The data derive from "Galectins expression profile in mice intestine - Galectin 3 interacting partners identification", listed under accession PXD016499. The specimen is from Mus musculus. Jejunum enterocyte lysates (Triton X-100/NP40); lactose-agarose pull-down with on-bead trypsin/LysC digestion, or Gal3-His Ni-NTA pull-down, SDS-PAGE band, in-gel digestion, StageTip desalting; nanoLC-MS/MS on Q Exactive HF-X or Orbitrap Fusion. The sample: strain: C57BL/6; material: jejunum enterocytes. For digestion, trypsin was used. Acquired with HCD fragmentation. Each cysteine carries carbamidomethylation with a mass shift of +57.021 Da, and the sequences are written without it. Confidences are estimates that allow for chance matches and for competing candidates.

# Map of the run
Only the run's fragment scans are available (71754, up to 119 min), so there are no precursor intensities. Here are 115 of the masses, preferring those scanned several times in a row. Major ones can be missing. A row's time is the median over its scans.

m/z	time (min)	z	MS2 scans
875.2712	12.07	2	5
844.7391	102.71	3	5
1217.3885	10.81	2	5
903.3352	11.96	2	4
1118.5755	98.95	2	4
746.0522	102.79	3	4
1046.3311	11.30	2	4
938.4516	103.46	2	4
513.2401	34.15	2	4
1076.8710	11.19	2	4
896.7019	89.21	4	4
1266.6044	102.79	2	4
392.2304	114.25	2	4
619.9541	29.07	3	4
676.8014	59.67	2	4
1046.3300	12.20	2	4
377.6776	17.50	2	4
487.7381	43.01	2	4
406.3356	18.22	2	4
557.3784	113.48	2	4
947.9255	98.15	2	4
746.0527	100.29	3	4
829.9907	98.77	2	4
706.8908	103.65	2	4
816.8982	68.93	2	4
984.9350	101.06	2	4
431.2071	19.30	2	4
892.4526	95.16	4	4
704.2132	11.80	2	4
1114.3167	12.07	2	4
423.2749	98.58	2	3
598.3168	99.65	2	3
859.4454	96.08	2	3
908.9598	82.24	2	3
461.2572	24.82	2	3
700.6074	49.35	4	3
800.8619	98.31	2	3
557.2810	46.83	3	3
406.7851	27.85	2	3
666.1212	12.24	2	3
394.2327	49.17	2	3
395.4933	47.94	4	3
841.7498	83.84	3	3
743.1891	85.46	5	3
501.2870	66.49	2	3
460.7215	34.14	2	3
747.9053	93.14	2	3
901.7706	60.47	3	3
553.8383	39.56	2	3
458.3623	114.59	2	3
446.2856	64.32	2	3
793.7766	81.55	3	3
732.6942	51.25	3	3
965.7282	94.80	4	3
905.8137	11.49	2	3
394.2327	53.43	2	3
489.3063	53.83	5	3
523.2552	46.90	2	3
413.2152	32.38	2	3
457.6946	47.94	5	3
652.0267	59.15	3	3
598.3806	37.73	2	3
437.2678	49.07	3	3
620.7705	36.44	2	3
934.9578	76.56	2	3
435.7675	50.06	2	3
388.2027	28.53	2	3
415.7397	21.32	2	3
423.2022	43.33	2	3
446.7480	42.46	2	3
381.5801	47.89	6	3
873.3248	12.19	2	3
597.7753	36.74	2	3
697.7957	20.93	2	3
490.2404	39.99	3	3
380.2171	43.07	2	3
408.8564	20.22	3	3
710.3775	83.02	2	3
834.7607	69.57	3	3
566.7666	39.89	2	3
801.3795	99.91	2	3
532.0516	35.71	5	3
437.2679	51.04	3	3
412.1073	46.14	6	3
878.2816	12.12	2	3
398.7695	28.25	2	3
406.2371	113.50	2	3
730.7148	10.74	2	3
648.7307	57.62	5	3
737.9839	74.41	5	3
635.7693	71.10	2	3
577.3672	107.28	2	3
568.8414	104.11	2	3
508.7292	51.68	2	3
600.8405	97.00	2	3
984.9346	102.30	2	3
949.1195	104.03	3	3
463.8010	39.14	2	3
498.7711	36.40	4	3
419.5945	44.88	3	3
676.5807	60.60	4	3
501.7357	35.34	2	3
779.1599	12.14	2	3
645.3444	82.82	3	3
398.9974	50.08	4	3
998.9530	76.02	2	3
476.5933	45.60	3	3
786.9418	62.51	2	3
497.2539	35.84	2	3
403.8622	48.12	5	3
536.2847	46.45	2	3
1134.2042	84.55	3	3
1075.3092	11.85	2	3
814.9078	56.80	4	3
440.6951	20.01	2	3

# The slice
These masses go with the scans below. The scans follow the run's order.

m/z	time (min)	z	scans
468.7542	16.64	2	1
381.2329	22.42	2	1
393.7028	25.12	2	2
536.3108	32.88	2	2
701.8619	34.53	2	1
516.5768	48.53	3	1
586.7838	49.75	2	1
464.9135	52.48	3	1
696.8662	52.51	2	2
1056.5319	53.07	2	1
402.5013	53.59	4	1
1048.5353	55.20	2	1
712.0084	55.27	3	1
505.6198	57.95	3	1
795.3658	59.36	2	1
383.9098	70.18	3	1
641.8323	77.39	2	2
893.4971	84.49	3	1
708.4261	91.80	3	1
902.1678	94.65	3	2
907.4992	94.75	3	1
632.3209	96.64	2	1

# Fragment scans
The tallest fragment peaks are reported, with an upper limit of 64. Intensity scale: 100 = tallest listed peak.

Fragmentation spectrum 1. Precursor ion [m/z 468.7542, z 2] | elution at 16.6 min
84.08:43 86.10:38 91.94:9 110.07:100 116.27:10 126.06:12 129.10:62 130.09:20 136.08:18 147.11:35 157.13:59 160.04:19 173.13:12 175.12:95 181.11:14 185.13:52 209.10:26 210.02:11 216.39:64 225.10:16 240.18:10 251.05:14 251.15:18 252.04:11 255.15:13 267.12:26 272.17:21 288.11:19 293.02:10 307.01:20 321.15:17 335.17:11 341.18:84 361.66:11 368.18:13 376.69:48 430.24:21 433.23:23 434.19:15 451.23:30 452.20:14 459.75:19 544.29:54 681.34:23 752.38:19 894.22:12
Best match: ALAHNGTPR (prob. 99%)
Annotation: 175.12 = y1; 272.17 = y2; 430.24 = y4; 544.29 = y5; 681.34 = y6; 341.18 = y6 2+; 752.38 = y7; 376.69 = y7 2+; 433.23 = y8 2+; 185.13 = b2; 255.15 = y2-NH3; 368.18 = y7-NH3 2+; 157.13 = a2; 459.75 = prec-H2O 2+; 181.11 = internal AH-CO; 209.10 = internal AH; 86.10 = immonium L/I; 110.07 = immonium H

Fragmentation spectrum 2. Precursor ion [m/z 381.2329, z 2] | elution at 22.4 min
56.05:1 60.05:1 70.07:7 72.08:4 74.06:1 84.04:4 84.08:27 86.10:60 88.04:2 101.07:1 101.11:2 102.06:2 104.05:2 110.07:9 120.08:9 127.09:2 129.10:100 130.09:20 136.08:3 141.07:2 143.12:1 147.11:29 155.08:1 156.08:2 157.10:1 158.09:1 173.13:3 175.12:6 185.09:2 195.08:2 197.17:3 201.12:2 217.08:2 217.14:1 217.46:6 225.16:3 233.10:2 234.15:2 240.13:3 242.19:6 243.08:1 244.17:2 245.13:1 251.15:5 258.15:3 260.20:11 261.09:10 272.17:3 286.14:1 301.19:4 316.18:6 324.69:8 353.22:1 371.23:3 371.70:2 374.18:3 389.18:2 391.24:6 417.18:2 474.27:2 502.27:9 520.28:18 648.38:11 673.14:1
Best match: TVGLMIK (prob. 95%)
Annotation: 147.11 = y1; 260.20 = y2; 391.24 = y3; 201.12 = b2; 258.15 = b3; 371.23 = b4; 502.27 = b5; 129.10 = y1-H2O; 130.09 = y1-NH3; 242.19 = y2-H2O; 240.13 = b3-H2O; 353.22 = b4-H2O; 74.06 = a1; 173.13 = a2; 474.27 = a5; 72.08 = immonium V; 84.08 = immonium K-NH3; 86.10 = immonium L/I; 101.11 = immonium K; 104.05 = immonium M

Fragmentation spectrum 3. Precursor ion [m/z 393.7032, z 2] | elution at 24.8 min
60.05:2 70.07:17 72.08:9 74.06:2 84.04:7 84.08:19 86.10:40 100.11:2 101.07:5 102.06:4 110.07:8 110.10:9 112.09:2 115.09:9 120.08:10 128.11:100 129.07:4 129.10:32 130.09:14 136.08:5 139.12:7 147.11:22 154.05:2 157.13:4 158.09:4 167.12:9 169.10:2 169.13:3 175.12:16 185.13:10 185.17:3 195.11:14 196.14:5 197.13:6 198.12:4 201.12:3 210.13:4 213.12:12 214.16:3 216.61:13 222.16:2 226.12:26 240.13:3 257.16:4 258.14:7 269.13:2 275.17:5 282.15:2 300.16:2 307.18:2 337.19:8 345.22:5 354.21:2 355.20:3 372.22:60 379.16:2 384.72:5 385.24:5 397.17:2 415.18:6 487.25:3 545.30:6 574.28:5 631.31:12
Best match: [+42.0106]-LGSDPQK (prob. 90%)
Annotation: 147.11 = y1; 275.17 = y2; 372.22 = y3; 487.25 = y4; 574.28 = y5; 631.31 = y6; 213.12 = b2; 300.16 = b3; 415.18 = b4; 129.10 = y1-H2O; 130.09 = y1-NH3; 257.16 = y2-H2O; 258.14 = y2-NH3; 354.21 = y3-H2O; 355.20 = y3-NH3; 195.11 = b2-H2O; 282.15 = b3-H2O; 397.17 = b4-H2O; 128.11 = a1; 185.13 = a2; 198.12 = internal PQ-CO; 226.12 = internal PQ; 60.05 = immonium S; 70.07 = immonium P; 84.04 = immonium Q-NH3; 84.08 = immonium K-NH3; 86.10 = immonium L/I; 101.07 = immonium Q

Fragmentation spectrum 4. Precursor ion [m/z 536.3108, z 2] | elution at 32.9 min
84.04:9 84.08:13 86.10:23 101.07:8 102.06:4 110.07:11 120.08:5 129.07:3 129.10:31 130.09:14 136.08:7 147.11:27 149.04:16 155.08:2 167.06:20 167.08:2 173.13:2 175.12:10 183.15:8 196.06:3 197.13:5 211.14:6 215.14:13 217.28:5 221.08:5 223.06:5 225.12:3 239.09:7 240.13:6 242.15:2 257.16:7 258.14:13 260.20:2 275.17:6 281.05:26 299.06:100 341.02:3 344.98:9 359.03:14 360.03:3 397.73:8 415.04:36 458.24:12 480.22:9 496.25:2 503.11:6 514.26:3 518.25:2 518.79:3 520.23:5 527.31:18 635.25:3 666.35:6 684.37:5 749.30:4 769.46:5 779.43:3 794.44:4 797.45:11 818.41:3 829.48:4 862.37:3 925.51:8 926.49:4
Best match: EIDRLGIQK (prob. 99%)
Annotation: 147.11 = y1; 275.17 = y2; 514.26 = b4; 684.37 = b6; 797.45 = b7; 925.51 = b8; 129.10 = y1-H2O; 130.09 = y1-NH3; 257.16 = y2-H2O; 258.14 = y2-NH3; 225.12 = b2-H2O; 496.25 = b4-H2O; 666.35 = b6-H2O; 779.43 = b7-H2O; 102.06 = a1; 215.14 = a2; 769.46 = a7; 527.31 = prec-H2O 2+; 84.04 = immonium E-H2O; 84.08 = immonium K-NH3; 86.10 = immonium L/I; 101.07 = immonium Q

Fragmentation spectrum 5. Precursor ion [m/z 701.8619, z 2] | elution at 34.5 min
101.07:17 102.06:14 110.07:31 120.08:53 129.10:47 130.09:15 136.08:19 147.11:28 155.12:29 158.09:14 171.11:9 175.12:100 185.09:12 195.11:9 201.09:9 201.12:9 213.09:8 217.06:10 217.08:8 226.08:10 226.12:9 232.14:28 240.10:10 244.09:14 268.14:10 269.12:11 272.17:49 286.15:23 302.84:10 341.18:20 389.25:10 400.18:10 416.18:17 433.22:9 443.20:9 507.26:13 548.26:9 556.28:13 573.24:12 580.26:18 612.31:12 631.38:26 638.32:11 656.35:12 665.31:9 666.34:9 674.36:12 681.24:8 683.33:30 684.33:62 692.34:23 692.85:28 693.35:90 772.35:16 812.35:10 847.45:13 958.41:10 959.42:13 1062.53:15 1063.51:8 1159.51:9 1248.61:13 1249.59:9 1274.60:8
Best match: [+26.0157]-KGESQTDIEITR (prob. 85%)
Annotation: 175.12 = y1; 389.25 = y3; 631.38 = y5; 847.45 = y7; 1062.53 = y9; 1248.61 = y11; 155.12 = b1; 341.18 = b3; 556.28 = b5; 772.35 = b7; 158.09 = y1-NH3; 195.11 = b2-NH3; 692.85 = prec-H2O 2+; 693.35 = prec-NH3 2+; 101.07 = immonium Q; 102.06 = immonium E

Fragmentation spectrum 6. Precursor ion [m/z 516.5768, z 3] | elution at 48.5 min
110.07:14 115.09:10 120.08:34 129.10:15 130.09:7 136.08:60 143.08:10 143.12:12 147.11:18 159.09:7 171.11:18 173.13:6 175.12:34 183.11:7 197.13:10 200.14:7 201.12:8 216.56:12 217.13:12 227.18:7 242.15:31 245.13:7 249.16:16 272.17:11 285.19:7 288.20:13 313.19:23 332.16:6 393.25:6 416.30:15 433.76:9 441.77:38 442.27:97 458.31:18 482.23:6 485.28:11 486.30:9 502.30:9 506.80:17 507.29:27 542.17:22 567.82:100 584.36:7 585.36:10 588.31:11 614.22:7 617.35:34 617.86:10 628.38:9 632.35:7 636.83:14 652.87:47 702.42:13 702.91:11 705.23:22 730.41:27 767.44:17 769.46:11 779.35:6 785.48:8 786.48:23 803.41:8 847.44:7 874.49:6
Best match: HEDCYILDQGGLK (prob. 90%)
Annotation: 147.11 = y1; 502.30 = y5; 730.41 = y7; 542.17 = b4; 705.23 = b5; 129.10 = y1-H2O; 130.09 = y1-NH3; 110.07 = immonium H; 136.08 = immonium Y

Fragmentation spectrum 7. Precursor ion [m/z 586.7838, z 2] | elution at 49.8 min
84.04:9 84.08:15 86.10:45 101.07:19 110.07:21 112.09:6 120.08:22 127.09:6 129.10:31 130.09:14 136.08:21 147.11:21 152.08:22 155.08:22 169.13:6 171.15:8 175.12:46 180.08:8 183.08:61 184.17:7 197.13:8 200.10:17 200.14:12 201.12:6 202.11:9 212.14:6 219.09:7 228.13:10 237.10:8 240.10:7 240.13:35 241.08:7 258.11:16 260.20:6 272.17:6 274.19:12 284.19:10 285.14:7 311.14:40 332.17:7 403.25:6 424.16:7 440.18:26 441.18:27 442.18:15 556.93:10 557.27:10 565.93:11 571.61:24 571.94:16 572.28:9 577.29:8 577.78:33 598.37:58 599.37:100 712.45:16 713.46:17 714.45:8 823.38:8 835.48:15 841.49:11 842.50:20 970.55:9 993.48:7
Best match: [+42.0106]-HGINCFINR (prob. 30%)
Annotation: 175.12 = y1; 823.38 = y6; 993.48 = y8; 180.08 = b1; 237.10 = b2; 219.09 = b2-H2O; 332.17 = b3-H2O; 152.08 = a1; 577.78 = prec-H2O 2+; 86.10 = immonium L/I; 110.07 = immonium H; 112.09 = immonium R-NH3; 120.08 = immonium F

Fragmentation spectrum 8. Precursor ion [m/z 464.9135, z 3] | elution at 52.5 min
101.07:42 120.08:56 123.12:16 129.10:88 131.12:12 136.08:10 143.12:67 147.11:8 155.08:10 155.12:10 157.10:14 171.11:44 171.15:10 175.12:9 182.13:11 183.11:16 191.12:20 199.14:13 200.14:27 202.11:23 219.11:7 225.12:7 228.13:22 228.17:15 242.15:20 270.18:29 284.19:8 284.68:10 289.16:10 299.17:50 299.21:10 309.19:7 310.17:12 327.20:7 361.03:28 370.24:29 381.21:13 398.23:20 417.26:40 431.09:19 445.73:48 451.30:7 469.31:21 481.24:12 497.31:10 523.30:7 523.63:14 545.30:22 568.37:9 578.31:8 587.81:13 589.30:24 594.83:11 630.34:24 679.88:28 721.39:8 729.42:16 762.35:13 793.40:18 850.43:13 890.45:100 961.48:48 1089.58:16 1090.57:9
Best match: AFGPGIEGKDVFR (prob. 90%)
Annotation: 175.12 = y1; 721.39 = y6; 850.43 = y7; 587.81 = y11 2+; 219.11 = b2; 191.12 = a2; 120.08 = immonium F

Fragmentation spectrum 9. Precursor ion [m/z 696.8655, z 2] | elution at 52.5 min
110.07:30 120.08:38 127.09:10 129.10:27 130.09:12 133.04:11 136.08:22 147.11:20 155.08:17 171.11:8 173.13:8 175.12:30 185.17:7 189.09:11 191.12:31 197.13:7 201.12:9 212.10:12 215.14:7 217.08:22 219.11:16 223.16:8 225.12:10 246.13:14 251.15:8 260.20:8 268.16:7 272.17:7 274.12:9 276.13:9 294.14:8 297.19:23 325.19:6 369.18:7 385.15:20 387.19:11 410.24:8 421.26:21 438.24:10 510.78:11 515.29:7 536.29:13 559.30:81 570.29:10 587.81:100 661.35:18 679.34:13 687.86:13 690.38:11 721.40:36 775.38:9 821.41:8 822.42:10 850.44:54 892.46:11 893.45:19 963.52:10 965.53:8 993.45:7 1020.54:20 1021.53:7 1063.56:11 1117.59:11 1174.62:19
Same neutral mass as scan 8, at another charge and at about the same time. The peaks in common include that scan's b2, y1, y6, y7 and y11 2+.
Best match: AFGPGIEGKDVFR (prob. 99%)
Annotation: 175.12 = y1; 421.26 = y3; 536.29 = y4; 721.40 = y6; 850.44 = y7; 963.52 = y8; 1020.54 = y9; 510.78 = y9 2+; 1117.59 = y10; 559.30 = y10 2+; 1174.62 = y11; 587.81 = y11 2+; 661.35 = y12 2+; 219.11 = b2; 276.13 = b3; 191.12 = a2; 687.86 = prec-H2O 2+; 127.09 = internal GP-CO; 155.08 = internal GP; 171.11 = internal GI; 212.10 = internal GPG; 268.16 = internal PGI; 325.19 = internal GPGI; 120.08 = immonium F

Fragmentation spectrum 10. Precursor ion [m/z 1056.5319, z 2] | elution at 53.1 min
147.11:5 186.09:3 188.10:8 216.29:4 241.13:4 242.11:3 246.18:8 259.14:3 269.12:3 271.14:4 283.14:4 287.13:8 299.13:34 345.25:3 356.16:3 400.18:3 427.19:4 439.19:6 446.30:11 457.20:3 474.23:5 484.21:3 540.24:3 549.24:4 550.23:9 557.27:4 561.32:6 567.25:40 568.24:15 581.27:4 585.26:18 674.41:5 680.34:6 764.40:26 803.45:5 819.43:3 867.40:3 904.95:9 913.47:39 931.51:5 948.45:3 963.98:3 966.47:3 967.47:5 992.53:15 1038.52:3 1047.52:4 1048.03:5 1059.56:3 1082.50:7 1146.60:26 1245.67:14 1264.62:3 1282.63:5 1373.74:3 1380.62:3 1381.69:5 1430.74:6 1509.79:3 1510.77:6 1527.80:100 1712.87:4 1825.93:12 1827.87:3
Best match: GAGTP[+15.9949]GQPGQVSQQELDTVVK (prob. 90%)
Annotation: 147.11 = y1; 246.18 = y2; 345.25 = y3; 446.30 = y4; 561.32 = y5; 674.41 = y6; 803.45 = y7; 931.51 = y8; 1059.56 = y9; 1146.60 = y10; 1245.67 = y11; 1373.74 = y12; 1430.74 = y13; 1527.80 = y14; 764.40 = y14 2+; 1712.87 = y16; 1825.93 = y17; 913.47 = y17 2+; 186.09 = b3; 287.13 = b4; 400.18 = b5; 457.20 = b6; 585.26 = b7; 867.40 = b10; 966.47 = b11; 1509.79 = y14-H2O; 1510.77 = y14-NH3; 819.43 = y15-H2O 2+; 904.95 = y17-NH3 2+; 269.12 = b4-H2O; 439.19 = b6-H2O; 567.25 = b7-H2O; 948.45 = b11-H2O; 259.14 = a4; 557.27 = a7; 1047.52 = prec-H2O 2+; 1048.03 = prec-NH3 2+; 283.14 = internal GQP; 299.13 = internal P[+15.9949]GQ; 581.27 = internal P[+15.9949]GQPGQ

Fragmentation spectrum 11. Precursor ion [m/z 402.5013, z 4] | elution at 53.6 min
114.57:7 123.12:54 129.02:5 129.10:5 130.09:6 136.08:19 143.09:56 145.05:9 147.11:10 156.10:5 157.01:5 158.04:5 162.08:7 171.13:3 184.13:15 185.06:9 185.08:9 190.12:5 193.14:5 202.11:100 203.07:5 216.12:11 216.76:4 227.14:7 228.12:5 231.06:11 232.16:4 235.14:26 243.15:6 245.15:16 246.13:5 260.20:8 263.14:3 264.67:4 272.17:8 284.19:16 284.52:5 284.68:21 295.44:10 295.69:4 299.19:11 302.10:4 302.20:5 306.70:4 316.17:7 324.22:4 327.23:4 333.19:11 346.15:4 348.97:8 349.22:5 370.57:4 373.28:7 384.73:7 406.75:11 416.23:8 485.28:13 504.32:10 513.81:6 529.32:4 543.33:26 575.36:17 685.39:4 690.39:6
Best match: no confident match
Part of the spectrum fits: DDAMLLK [z=2] - 147.11 = y1; 231.06 = b2; 260.20 = y2; 302.10 = b3; 373.28 = y3; 504.32 = y4; 575.36 = y5; 690.39 = y6

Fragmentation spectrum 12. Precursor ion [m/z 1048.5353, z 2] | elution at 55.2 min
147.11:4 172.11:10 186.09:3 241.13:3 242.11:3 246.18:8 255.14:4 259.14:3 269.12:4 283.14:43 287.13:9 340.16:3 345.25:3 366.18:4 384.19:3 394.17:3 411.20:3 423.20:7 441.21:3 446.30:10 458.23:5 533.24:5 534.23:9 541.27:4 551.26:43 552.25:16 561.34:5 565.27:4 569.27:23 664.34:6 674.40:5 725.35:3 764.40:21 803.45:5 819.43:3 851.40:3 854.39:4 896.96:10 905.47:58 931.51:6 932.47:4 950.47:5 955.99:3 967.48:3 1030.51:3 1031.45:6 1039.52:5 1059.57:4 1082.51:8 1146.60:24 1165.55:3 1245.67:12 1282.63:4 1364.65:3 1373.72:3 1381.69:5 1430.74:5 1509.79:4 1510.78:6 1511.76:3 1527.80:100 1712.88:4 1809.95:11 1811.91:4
Relative to scan 10, this peptide measures about 15.99 Da lighter. The peaks in common include scan 10's y9, y10, y11, y12, y13, y14, y14 2+ and y16. Moved by the same mass: that scan's b5 to 384.19, b6 to 441.21, b7 to 569.27, b10 to 851.40, b11 to 950.47.
Best match: GAGTPGQPGQVSQQELDTVVK (prob. 99%)
Annotation: 147.11 = y1; 246.18 = y2; 345.25 = y3; 446.30 = y4; 674.40 = y6; 803.45 = y7; 931.51 = y8; 1059.57 = y9; 1146.60 = y10; 1245.67 = y11; 1373.72 = y12; 1430.74 = y13; 1527.80 = y14; 764.40 = y14 2+; 1712.88 = y16; 1809.95 = y17; 905.47 = y17 2+; 955.99 = y18 2+; 186.09 = b3; 287.13 = b4; 384.19 = b5; 441.21 = b6; 569.27 = b7; 851.40 = b10; 950.47 = b11; 1165.55 = b13; 1509.79 = y14-H2O; 1510.78 = y14-NH3; 819.43 = y15-H2O 2+; 896.96 = y17-NH3 2+; 269.12 = b4-H2O; 366.18 = b5-H2O; 423.20 = b6-H2O; 551.26 = b7-H2O; 259.14 = a4; 541.27 = a7; 1039.52 = prec-H2O 2+; 283.14 = internal PGQ; 340.16 = internal GQPG; 411.20 = internal QPGQ; 565.27 = internal PGQPGQ

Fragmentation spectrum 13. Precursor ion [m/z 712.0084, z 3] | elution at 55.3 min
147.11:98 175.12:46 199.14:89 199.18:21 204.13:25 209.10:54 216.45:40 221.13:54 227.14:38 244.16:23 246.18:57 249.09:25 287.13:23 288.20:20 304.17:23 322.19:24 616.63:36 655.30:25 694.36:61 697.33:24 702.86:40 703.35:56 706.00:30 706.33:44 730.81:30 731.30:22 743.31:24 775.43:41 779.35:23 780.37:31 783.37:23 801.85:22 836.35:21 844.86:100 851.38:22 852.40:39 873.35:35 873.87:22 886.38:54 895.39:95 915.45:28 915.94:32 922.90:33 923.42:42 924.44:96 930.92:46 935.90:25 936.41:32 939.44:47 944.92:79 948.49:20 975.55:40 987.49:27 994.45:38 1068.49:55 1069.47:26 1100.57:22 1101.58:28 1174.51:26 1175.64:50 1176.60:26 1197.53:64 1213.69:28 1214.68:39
Best match: GAGTPGQPGQVSQQELDTVVK and a calcium ion in place of two protons (+37.947 Da), position not fixed by the fragments (prob. 35%)
Annotation: 147.11 = y1; 246.18 = y2; 706.33 = y12 2+; 783.37 = y14 2+; 924.44 = y17 2+; 287.13 = b4; 697.33 = y12-H2O 2+; 915.45 = y17-H2O 2+; 915.94 = y17-NH3 2+; 706.00 = prec-H2O 3+

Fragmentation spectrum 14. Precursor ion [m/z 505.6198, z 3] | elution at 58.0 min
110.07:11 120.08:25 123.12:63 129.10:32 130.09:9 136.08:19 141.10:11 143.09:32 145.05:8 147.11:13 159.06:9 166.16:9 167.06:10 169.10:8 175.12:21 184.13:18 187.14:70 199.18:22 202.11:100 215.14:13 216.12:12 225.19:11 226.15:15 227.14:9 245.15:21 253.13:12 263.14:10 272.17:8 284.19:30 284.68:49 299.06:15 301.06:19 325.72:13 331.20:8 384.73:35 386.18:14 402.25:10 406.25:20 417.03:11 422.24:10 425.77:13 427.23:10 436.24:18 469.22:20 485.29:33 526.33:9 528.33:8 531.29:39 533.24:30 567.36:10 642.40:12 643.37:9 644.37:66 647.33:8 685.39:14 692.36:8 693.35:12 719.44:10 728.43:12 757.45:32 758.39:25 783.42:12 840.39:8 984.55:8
Best match: DNRFPKILENLR (prob. 99%)
Annotation: 175.12 = y1; 402.25 = y3; 531.29 = y4; 644.37 = y5; 757.45 = y6; 386.18 = b3; 533.24 = b4; 758.39 = b6; 436.24 = b7 2+; 984.55 = b8; 427.23 = b7-H2O 2+; 120.08 = immonium F

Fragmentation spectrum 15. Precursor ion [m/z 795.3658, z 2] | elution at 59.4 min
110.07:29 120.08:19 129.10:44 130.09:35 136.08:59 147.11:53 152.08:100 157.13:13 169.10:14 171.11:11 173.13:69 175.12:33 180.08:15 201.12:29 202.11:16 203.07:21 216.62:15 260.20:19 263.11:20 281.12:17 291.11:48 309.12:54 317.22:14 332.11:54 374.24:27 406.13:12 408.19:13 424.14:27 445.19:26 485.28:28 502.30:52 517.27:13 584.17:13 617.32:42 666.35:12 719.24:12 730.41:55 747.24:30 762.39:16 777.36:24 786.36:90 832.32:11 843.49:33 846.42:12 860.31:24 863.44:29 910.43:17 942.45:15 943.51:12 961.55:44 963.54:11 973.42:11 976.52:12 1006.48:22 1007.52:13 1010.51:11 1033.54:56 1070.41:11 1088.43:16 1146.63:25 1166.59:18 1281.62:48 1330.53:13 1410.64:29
Compared with scan 6, this peptide measures about 42.01 Da heavier. Recurring here: that scan's y1, y5 and y7. Shifted by that mass: scan 6's b4 to 584.17, b5 to 747.24.
Best match: [+42.0106]-HEDCYILDQGGLK (prob. 85%)
Annotation: 147.11 = y1; 260.20 = y2; 317.22 = y3; 374.24 = y4; 502.30 = y5; 617.32 = y6; 730.41 = y7; 843.49 = y8; 1166.59 = y10; 1281.62 = y11; 1410.64 = y12; 180.08 = b1; 309.12 = b2; 424.14 = b3; 584.17 = b4; 747.24 = b5; 860.31 = b6; 973.42 = b7; 1088.43 = b8; 1330.53 = b11; 129.10 = y1-H2O; 130.09 = y1-NH3; 485.28 = y5-NH3; 291.11 = b2-H2O; 406.13 = b3-H2O; 1070.41 = b8-H2O; 152.08 = a1; 281.12 = a2; 719.24 = a5; 786.36 = prec-H2O 2+; 171.11 = internal GL; 110.07 = immonium H; 136.08 = immonium Y

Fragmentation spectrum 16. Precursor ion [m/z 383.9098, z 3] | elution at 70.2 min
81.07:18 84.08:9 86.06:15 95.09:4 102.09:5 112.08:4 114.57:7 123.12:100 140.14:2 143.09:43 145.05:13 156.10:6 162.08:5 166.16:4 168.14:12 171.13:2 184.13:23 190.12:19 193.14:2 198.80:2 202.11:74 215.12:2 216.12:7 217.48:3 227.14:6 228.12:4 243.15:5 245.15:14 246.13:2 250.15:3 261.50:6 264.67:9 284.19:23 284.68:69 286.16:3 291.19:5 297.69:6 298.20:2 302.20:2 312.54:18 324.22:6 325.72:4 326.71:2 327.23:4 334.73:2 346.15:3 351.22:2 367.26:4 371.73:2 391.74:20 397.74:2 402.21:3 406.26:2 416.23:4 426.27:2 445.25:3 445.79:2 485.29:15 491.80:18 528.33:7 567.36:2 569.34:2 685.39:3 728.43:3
Best match: unidentified

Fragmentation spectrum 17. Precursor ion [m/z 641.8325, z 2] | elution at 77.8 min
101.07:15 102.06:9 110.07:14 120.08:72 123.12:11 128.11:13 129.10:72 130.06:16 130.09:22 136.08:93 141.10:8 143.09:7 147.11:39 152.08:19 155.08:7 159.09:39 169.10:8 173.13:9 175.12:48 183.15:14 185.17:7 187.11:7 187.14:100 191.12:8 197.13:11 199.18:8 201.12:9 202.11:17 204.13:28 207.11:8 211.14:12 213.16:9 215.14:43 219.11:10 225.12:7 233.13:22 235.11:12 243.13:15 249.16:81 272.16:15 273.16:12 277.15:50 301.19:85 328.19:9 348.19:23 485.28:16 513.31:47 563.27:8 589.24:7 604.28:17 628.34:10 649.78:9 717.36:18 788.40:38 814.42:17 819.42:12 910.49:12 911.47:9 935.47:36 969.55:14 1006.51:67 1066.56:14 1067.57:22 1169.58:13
Best match: IYAFALNWER (prob. 99%)
Annotation: 175.12 = y1; 604.28 = y4; 717.36 = y5; 788.40 = y6; 935.47 = y7; 1006.51 = y8; 1169.58 = y9; 277.15 = b2; 348.19 = b3; 249.16 = a2; 102.06 = immonium E; 120.08 = immonium F; 136.08 = immonium Y; 159.09 = immonium W

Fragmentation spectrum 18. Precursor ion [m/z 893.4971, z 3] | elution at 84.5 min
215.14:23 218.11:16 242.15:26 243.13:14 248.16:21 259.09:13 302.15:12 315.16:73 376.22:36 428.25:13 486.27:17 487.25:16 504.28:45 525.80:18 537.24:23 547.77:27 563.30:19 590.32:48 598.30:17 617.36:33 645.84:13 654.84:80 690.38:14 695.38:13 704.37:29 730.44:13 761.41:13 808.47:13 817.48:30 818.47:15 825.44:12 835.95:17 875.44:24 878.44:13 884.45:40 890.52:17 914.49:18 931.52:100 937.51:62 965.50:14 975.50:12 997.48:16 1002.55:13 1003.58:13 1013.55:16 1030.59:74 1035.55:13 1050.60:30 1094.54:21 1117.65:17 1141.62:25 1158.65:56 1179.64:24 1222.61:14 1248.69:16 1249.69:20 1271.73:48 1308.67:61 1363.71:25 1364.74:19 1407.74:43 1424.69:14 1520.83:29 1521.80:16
Best match: LTPRPTAAELEEVLQVNSLIQTQK (prob. 99%)
Annotation: 376.22 = y3; 504.28 = y4; 617.36 = y5; 730.44 = y6; 817.48 = y7; 931.52 = y8; 1030.59 = y9; 1158.65 = y10; 1271.73 = y11; 215.14 = b2; 808.47 = b8; 937.51 = b9; 1050.60 = b10; 525.80 = b10 2+; 1179.64 = b11; 590.32 = b11 2+; 1308.67 = b12; 654.84 = b12 2+; 1407.74 = b13; 704.37 = b13 2+; 1520.83 = b14; 486.27 = y4-H2O; 487.25 = y4-NH3; 914.49 = y8-NH3; 1013.55 = y9-NH3; 1141.62 = y10-NH3; 645.84 = b12-H2O 2+; 695.38 = b13-H2O 2+; 242.15 = internal LQ; 243.13 = internal EL; 259.09 = internal EE; 315.16 = internal NSL; 428.25 = internal NSLI

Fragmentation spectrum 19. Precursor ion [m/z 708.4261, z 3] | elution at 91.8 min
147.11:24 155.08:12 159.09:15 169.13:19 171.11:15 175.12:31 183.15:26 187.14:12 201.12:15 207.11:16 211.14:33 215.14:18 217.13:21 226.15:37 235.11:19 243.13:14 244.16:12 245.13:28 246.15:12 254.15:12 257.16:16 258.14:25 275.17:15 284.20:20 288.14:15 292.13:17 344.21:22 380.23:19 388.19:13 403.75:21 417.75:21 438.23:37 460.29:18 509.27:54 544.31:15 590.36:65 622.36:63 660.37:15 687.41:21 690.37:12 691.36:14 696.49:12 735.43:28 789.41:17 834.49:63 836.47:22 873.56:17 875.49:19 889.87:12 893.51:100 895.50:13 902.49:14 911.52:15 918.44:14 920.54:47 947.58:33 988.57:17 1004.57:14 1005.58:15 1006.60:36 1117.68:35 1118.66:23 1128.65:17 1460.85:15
Best match: LGIPGPKPLPFLGTILAYQK (prob. 99%)
Annotation: 147.11 = y1; 275.17 = y2; 438.23 = y3; 509.27 = y4; 622.36 = y5; 735.43 = y6; 836.47 = y7; 893.51 = y8; 1006.60 = y9; 1460.85 = y13; 920.54 = y17 2+; 1005.58 = y19 2+; 171.11 = b2; 284.20 = b3; 873.56 = b9; 1117.68 = b11; 257.16 = y2-H2O; 258.14 = y2-NH3; 875.49 = y8-H2O; 988.57 = y9-H2O; 834.49 = y15-H2O 2+; 911.52 = y17-H2O 2+; 155.08 = internal PG; 183.15 = internal IP-CO; 187.14 = internal TI-CO; 207.11 = internal AY-CO; 211.14 = internal IP; 215.14 = internal TI; 217.13 = internal PF-CO; 226.15 = internal PK; 235.11 = internal AY; 245.13 = internal PF; 292.13 = internal YQ; 380.23 = internal PGPK; 590.36 = internal PGPKPL

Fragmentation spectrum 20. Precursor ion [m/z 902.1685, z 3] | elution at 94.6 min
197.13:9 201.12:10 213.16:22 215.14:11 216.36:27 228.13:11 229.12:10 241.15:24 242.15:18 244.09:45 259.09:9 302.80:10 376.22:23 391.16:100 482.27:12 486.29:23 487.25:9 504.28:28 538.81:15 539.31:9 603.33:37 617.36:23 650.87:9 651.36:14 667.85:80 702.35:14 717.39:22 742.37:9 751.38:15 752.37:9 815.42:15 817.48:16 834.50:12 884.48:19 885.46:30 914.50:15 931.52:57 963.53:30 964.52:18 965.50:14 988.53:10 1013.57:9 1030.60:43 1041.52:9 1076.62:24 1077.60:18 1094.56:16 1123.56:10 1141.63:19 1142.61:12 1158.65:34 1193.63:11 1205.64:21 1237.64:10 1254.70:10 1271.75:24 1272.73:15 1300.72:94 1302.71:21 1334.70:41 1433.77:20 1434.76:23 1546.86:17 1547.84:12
Best match: no peptide assigned

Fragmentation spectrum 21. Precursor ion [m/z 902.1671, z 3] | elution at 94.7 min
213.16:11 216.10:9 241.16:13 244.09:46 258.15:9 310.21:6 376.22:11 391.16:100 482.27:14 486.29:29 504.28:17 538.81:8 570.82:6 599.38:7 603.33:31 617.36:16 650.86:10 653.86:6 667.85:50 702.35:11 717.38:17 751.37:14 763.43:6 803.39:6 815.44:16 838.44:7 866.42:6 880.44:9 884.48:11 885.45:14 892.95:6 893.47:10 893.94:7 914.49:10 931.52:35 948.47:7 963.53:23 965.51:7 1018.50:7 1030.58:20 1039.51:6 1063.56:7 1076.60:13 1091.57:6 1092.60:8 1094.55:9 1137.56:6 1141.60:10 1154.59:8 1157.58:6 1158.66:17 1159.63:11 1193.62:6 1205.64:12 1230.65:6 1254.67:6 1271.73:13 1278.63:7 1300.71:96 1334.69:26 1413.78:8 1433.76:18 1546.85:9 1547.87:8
Best match: [+26.0157]-LTPRPTAAELEEVLQVNSLIQTQK (prob. 30%)
Annotation: 376.22 = y3; 504.28 = y4; 617.36 = y5; 931.52 = y8; 1030.58 = y9; 1158.66 = y10; 1271.73 = y11; 241.16 = b2; 963.53 = b9; 482.27 = b9 2+; 1076.60 = b10; 538.81 = b10 2+; 1205.64 = b11; 603.33 = b11 2+; 1334.69 = b12; 667.85 = b12 2+; 1433.76 = b13; 717.38 = b13 2+; 1546.85 = b14; 258.15 = y2-NH3; 914.49 = y8-NH3; 1141.60 = y10-NH3; 570.82 = y10-H2O 2+; 1092.60 = b20-NH3 2+; 213.16 = a2; 310.21 = a3

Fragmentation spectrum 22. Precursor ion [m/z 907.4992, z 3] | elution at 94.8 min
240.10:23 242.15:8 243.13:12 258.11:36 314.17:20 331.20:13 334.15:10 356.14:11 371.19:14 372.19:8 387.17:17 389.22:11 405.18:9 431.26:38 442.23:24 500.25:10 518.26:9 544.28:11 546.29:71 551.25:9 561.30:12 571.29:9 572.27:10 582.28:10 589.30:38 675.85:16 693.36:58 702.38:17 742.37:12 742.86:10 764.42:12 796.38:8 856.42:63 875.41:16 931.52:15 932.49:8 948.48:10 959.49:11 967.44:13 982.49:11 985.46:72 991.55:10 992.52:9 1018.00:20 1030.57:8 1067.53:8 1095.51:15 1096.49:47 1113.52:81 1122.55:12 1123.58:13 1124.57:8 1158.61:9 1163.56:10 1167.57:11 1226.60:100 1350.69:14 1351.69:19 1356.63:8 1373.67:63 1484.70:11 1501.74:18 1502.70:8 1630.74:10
Best match: none found

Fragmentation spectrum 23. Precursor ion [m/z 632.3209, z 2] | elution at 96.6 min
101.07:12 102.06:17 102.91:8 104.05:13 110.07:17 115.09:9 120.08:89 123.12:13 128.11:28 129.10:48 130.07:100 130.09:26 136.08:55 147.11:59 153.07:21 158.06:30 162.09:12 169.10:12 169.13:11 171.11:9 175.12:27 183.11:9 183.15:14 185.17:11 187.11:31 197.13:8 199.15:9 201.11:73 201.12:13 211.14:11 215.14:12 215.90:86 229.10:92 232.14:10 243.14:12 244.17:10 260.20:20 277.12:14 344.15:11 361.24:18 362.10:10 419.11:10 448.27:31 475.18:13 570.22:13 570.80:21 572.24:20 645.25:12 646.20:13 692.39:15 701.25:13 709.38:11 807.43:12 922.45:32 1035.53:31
Best match: [+26.0157]-MALDDMISTLK (prob. 90%)
Annotation: 147.11 = y1; 260.20 = y2; 361.24 = y3; 448.27 = y4; 692.39 = y6; 807.43 = y7; 922.45 = y8; 1035.53 = y9; 158.06 = b1; 229.10 = b2; 572.24 = b5; 129.10 = y1-H2O; 130.09 = y1-NH3; 130.07 = a1; 201.11 = a2; 183.11 = internal IS-H2O; 197.13 = internal TL-H2O; 201.12 = internal IS; 215.14 = internal TL; 362.10 = internal DDM; 475.18 = internal LDDM; 104.05 = immonium M

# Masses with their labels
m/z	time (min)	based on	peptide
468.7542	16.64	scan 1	ALAHNGTPR
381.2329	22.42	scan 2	TVGLMIK
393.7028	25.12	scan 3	[+42.0106]-LGSDPQK
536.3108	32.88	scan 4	EIDRLGIQK
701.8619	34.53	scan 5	[+26.0157]-KGESQTDIEITR
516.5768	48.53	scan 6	HEDCYILDQGGLK
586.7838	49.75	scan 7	[+42.0106]-HGINCFINR (only a guess)
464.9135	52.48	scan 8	AFGPGIEGKDVFR
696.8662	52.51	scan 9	AFGPGIEGKDVFR
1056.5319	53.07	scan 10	GAGTP[+15.9949]GQPGQVSQQELDTVVK
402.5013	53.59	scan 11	no label
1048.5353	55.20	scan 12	GAGTPGQPGQVSQQELDTVVK
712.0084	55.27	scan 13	GAGTPGQPGQVSQQELDTVVK plus a calcium ion in place of two protons (+37.947 Da), site not determined (only a guess)
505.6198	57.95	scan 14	DNRFPKILENLR
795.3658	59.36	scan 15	[+42.0106]-HEDCYILDQGGLK
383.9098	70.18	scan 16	no label
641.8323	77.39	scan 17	IYAFALNWER
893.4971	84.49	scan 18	LTPRPTAAELEEVLQVNSLIQTQK
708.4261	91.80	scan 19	LGIPGPKPLPFLGTILAYQK
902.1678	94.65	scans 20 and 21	[+26.0157]-LTPRPTAAELEEVLQVNSLIQTQK (only a guess)
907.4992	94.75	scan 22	no label
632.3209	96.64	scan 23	[+26.0157]-MALDDMISTLK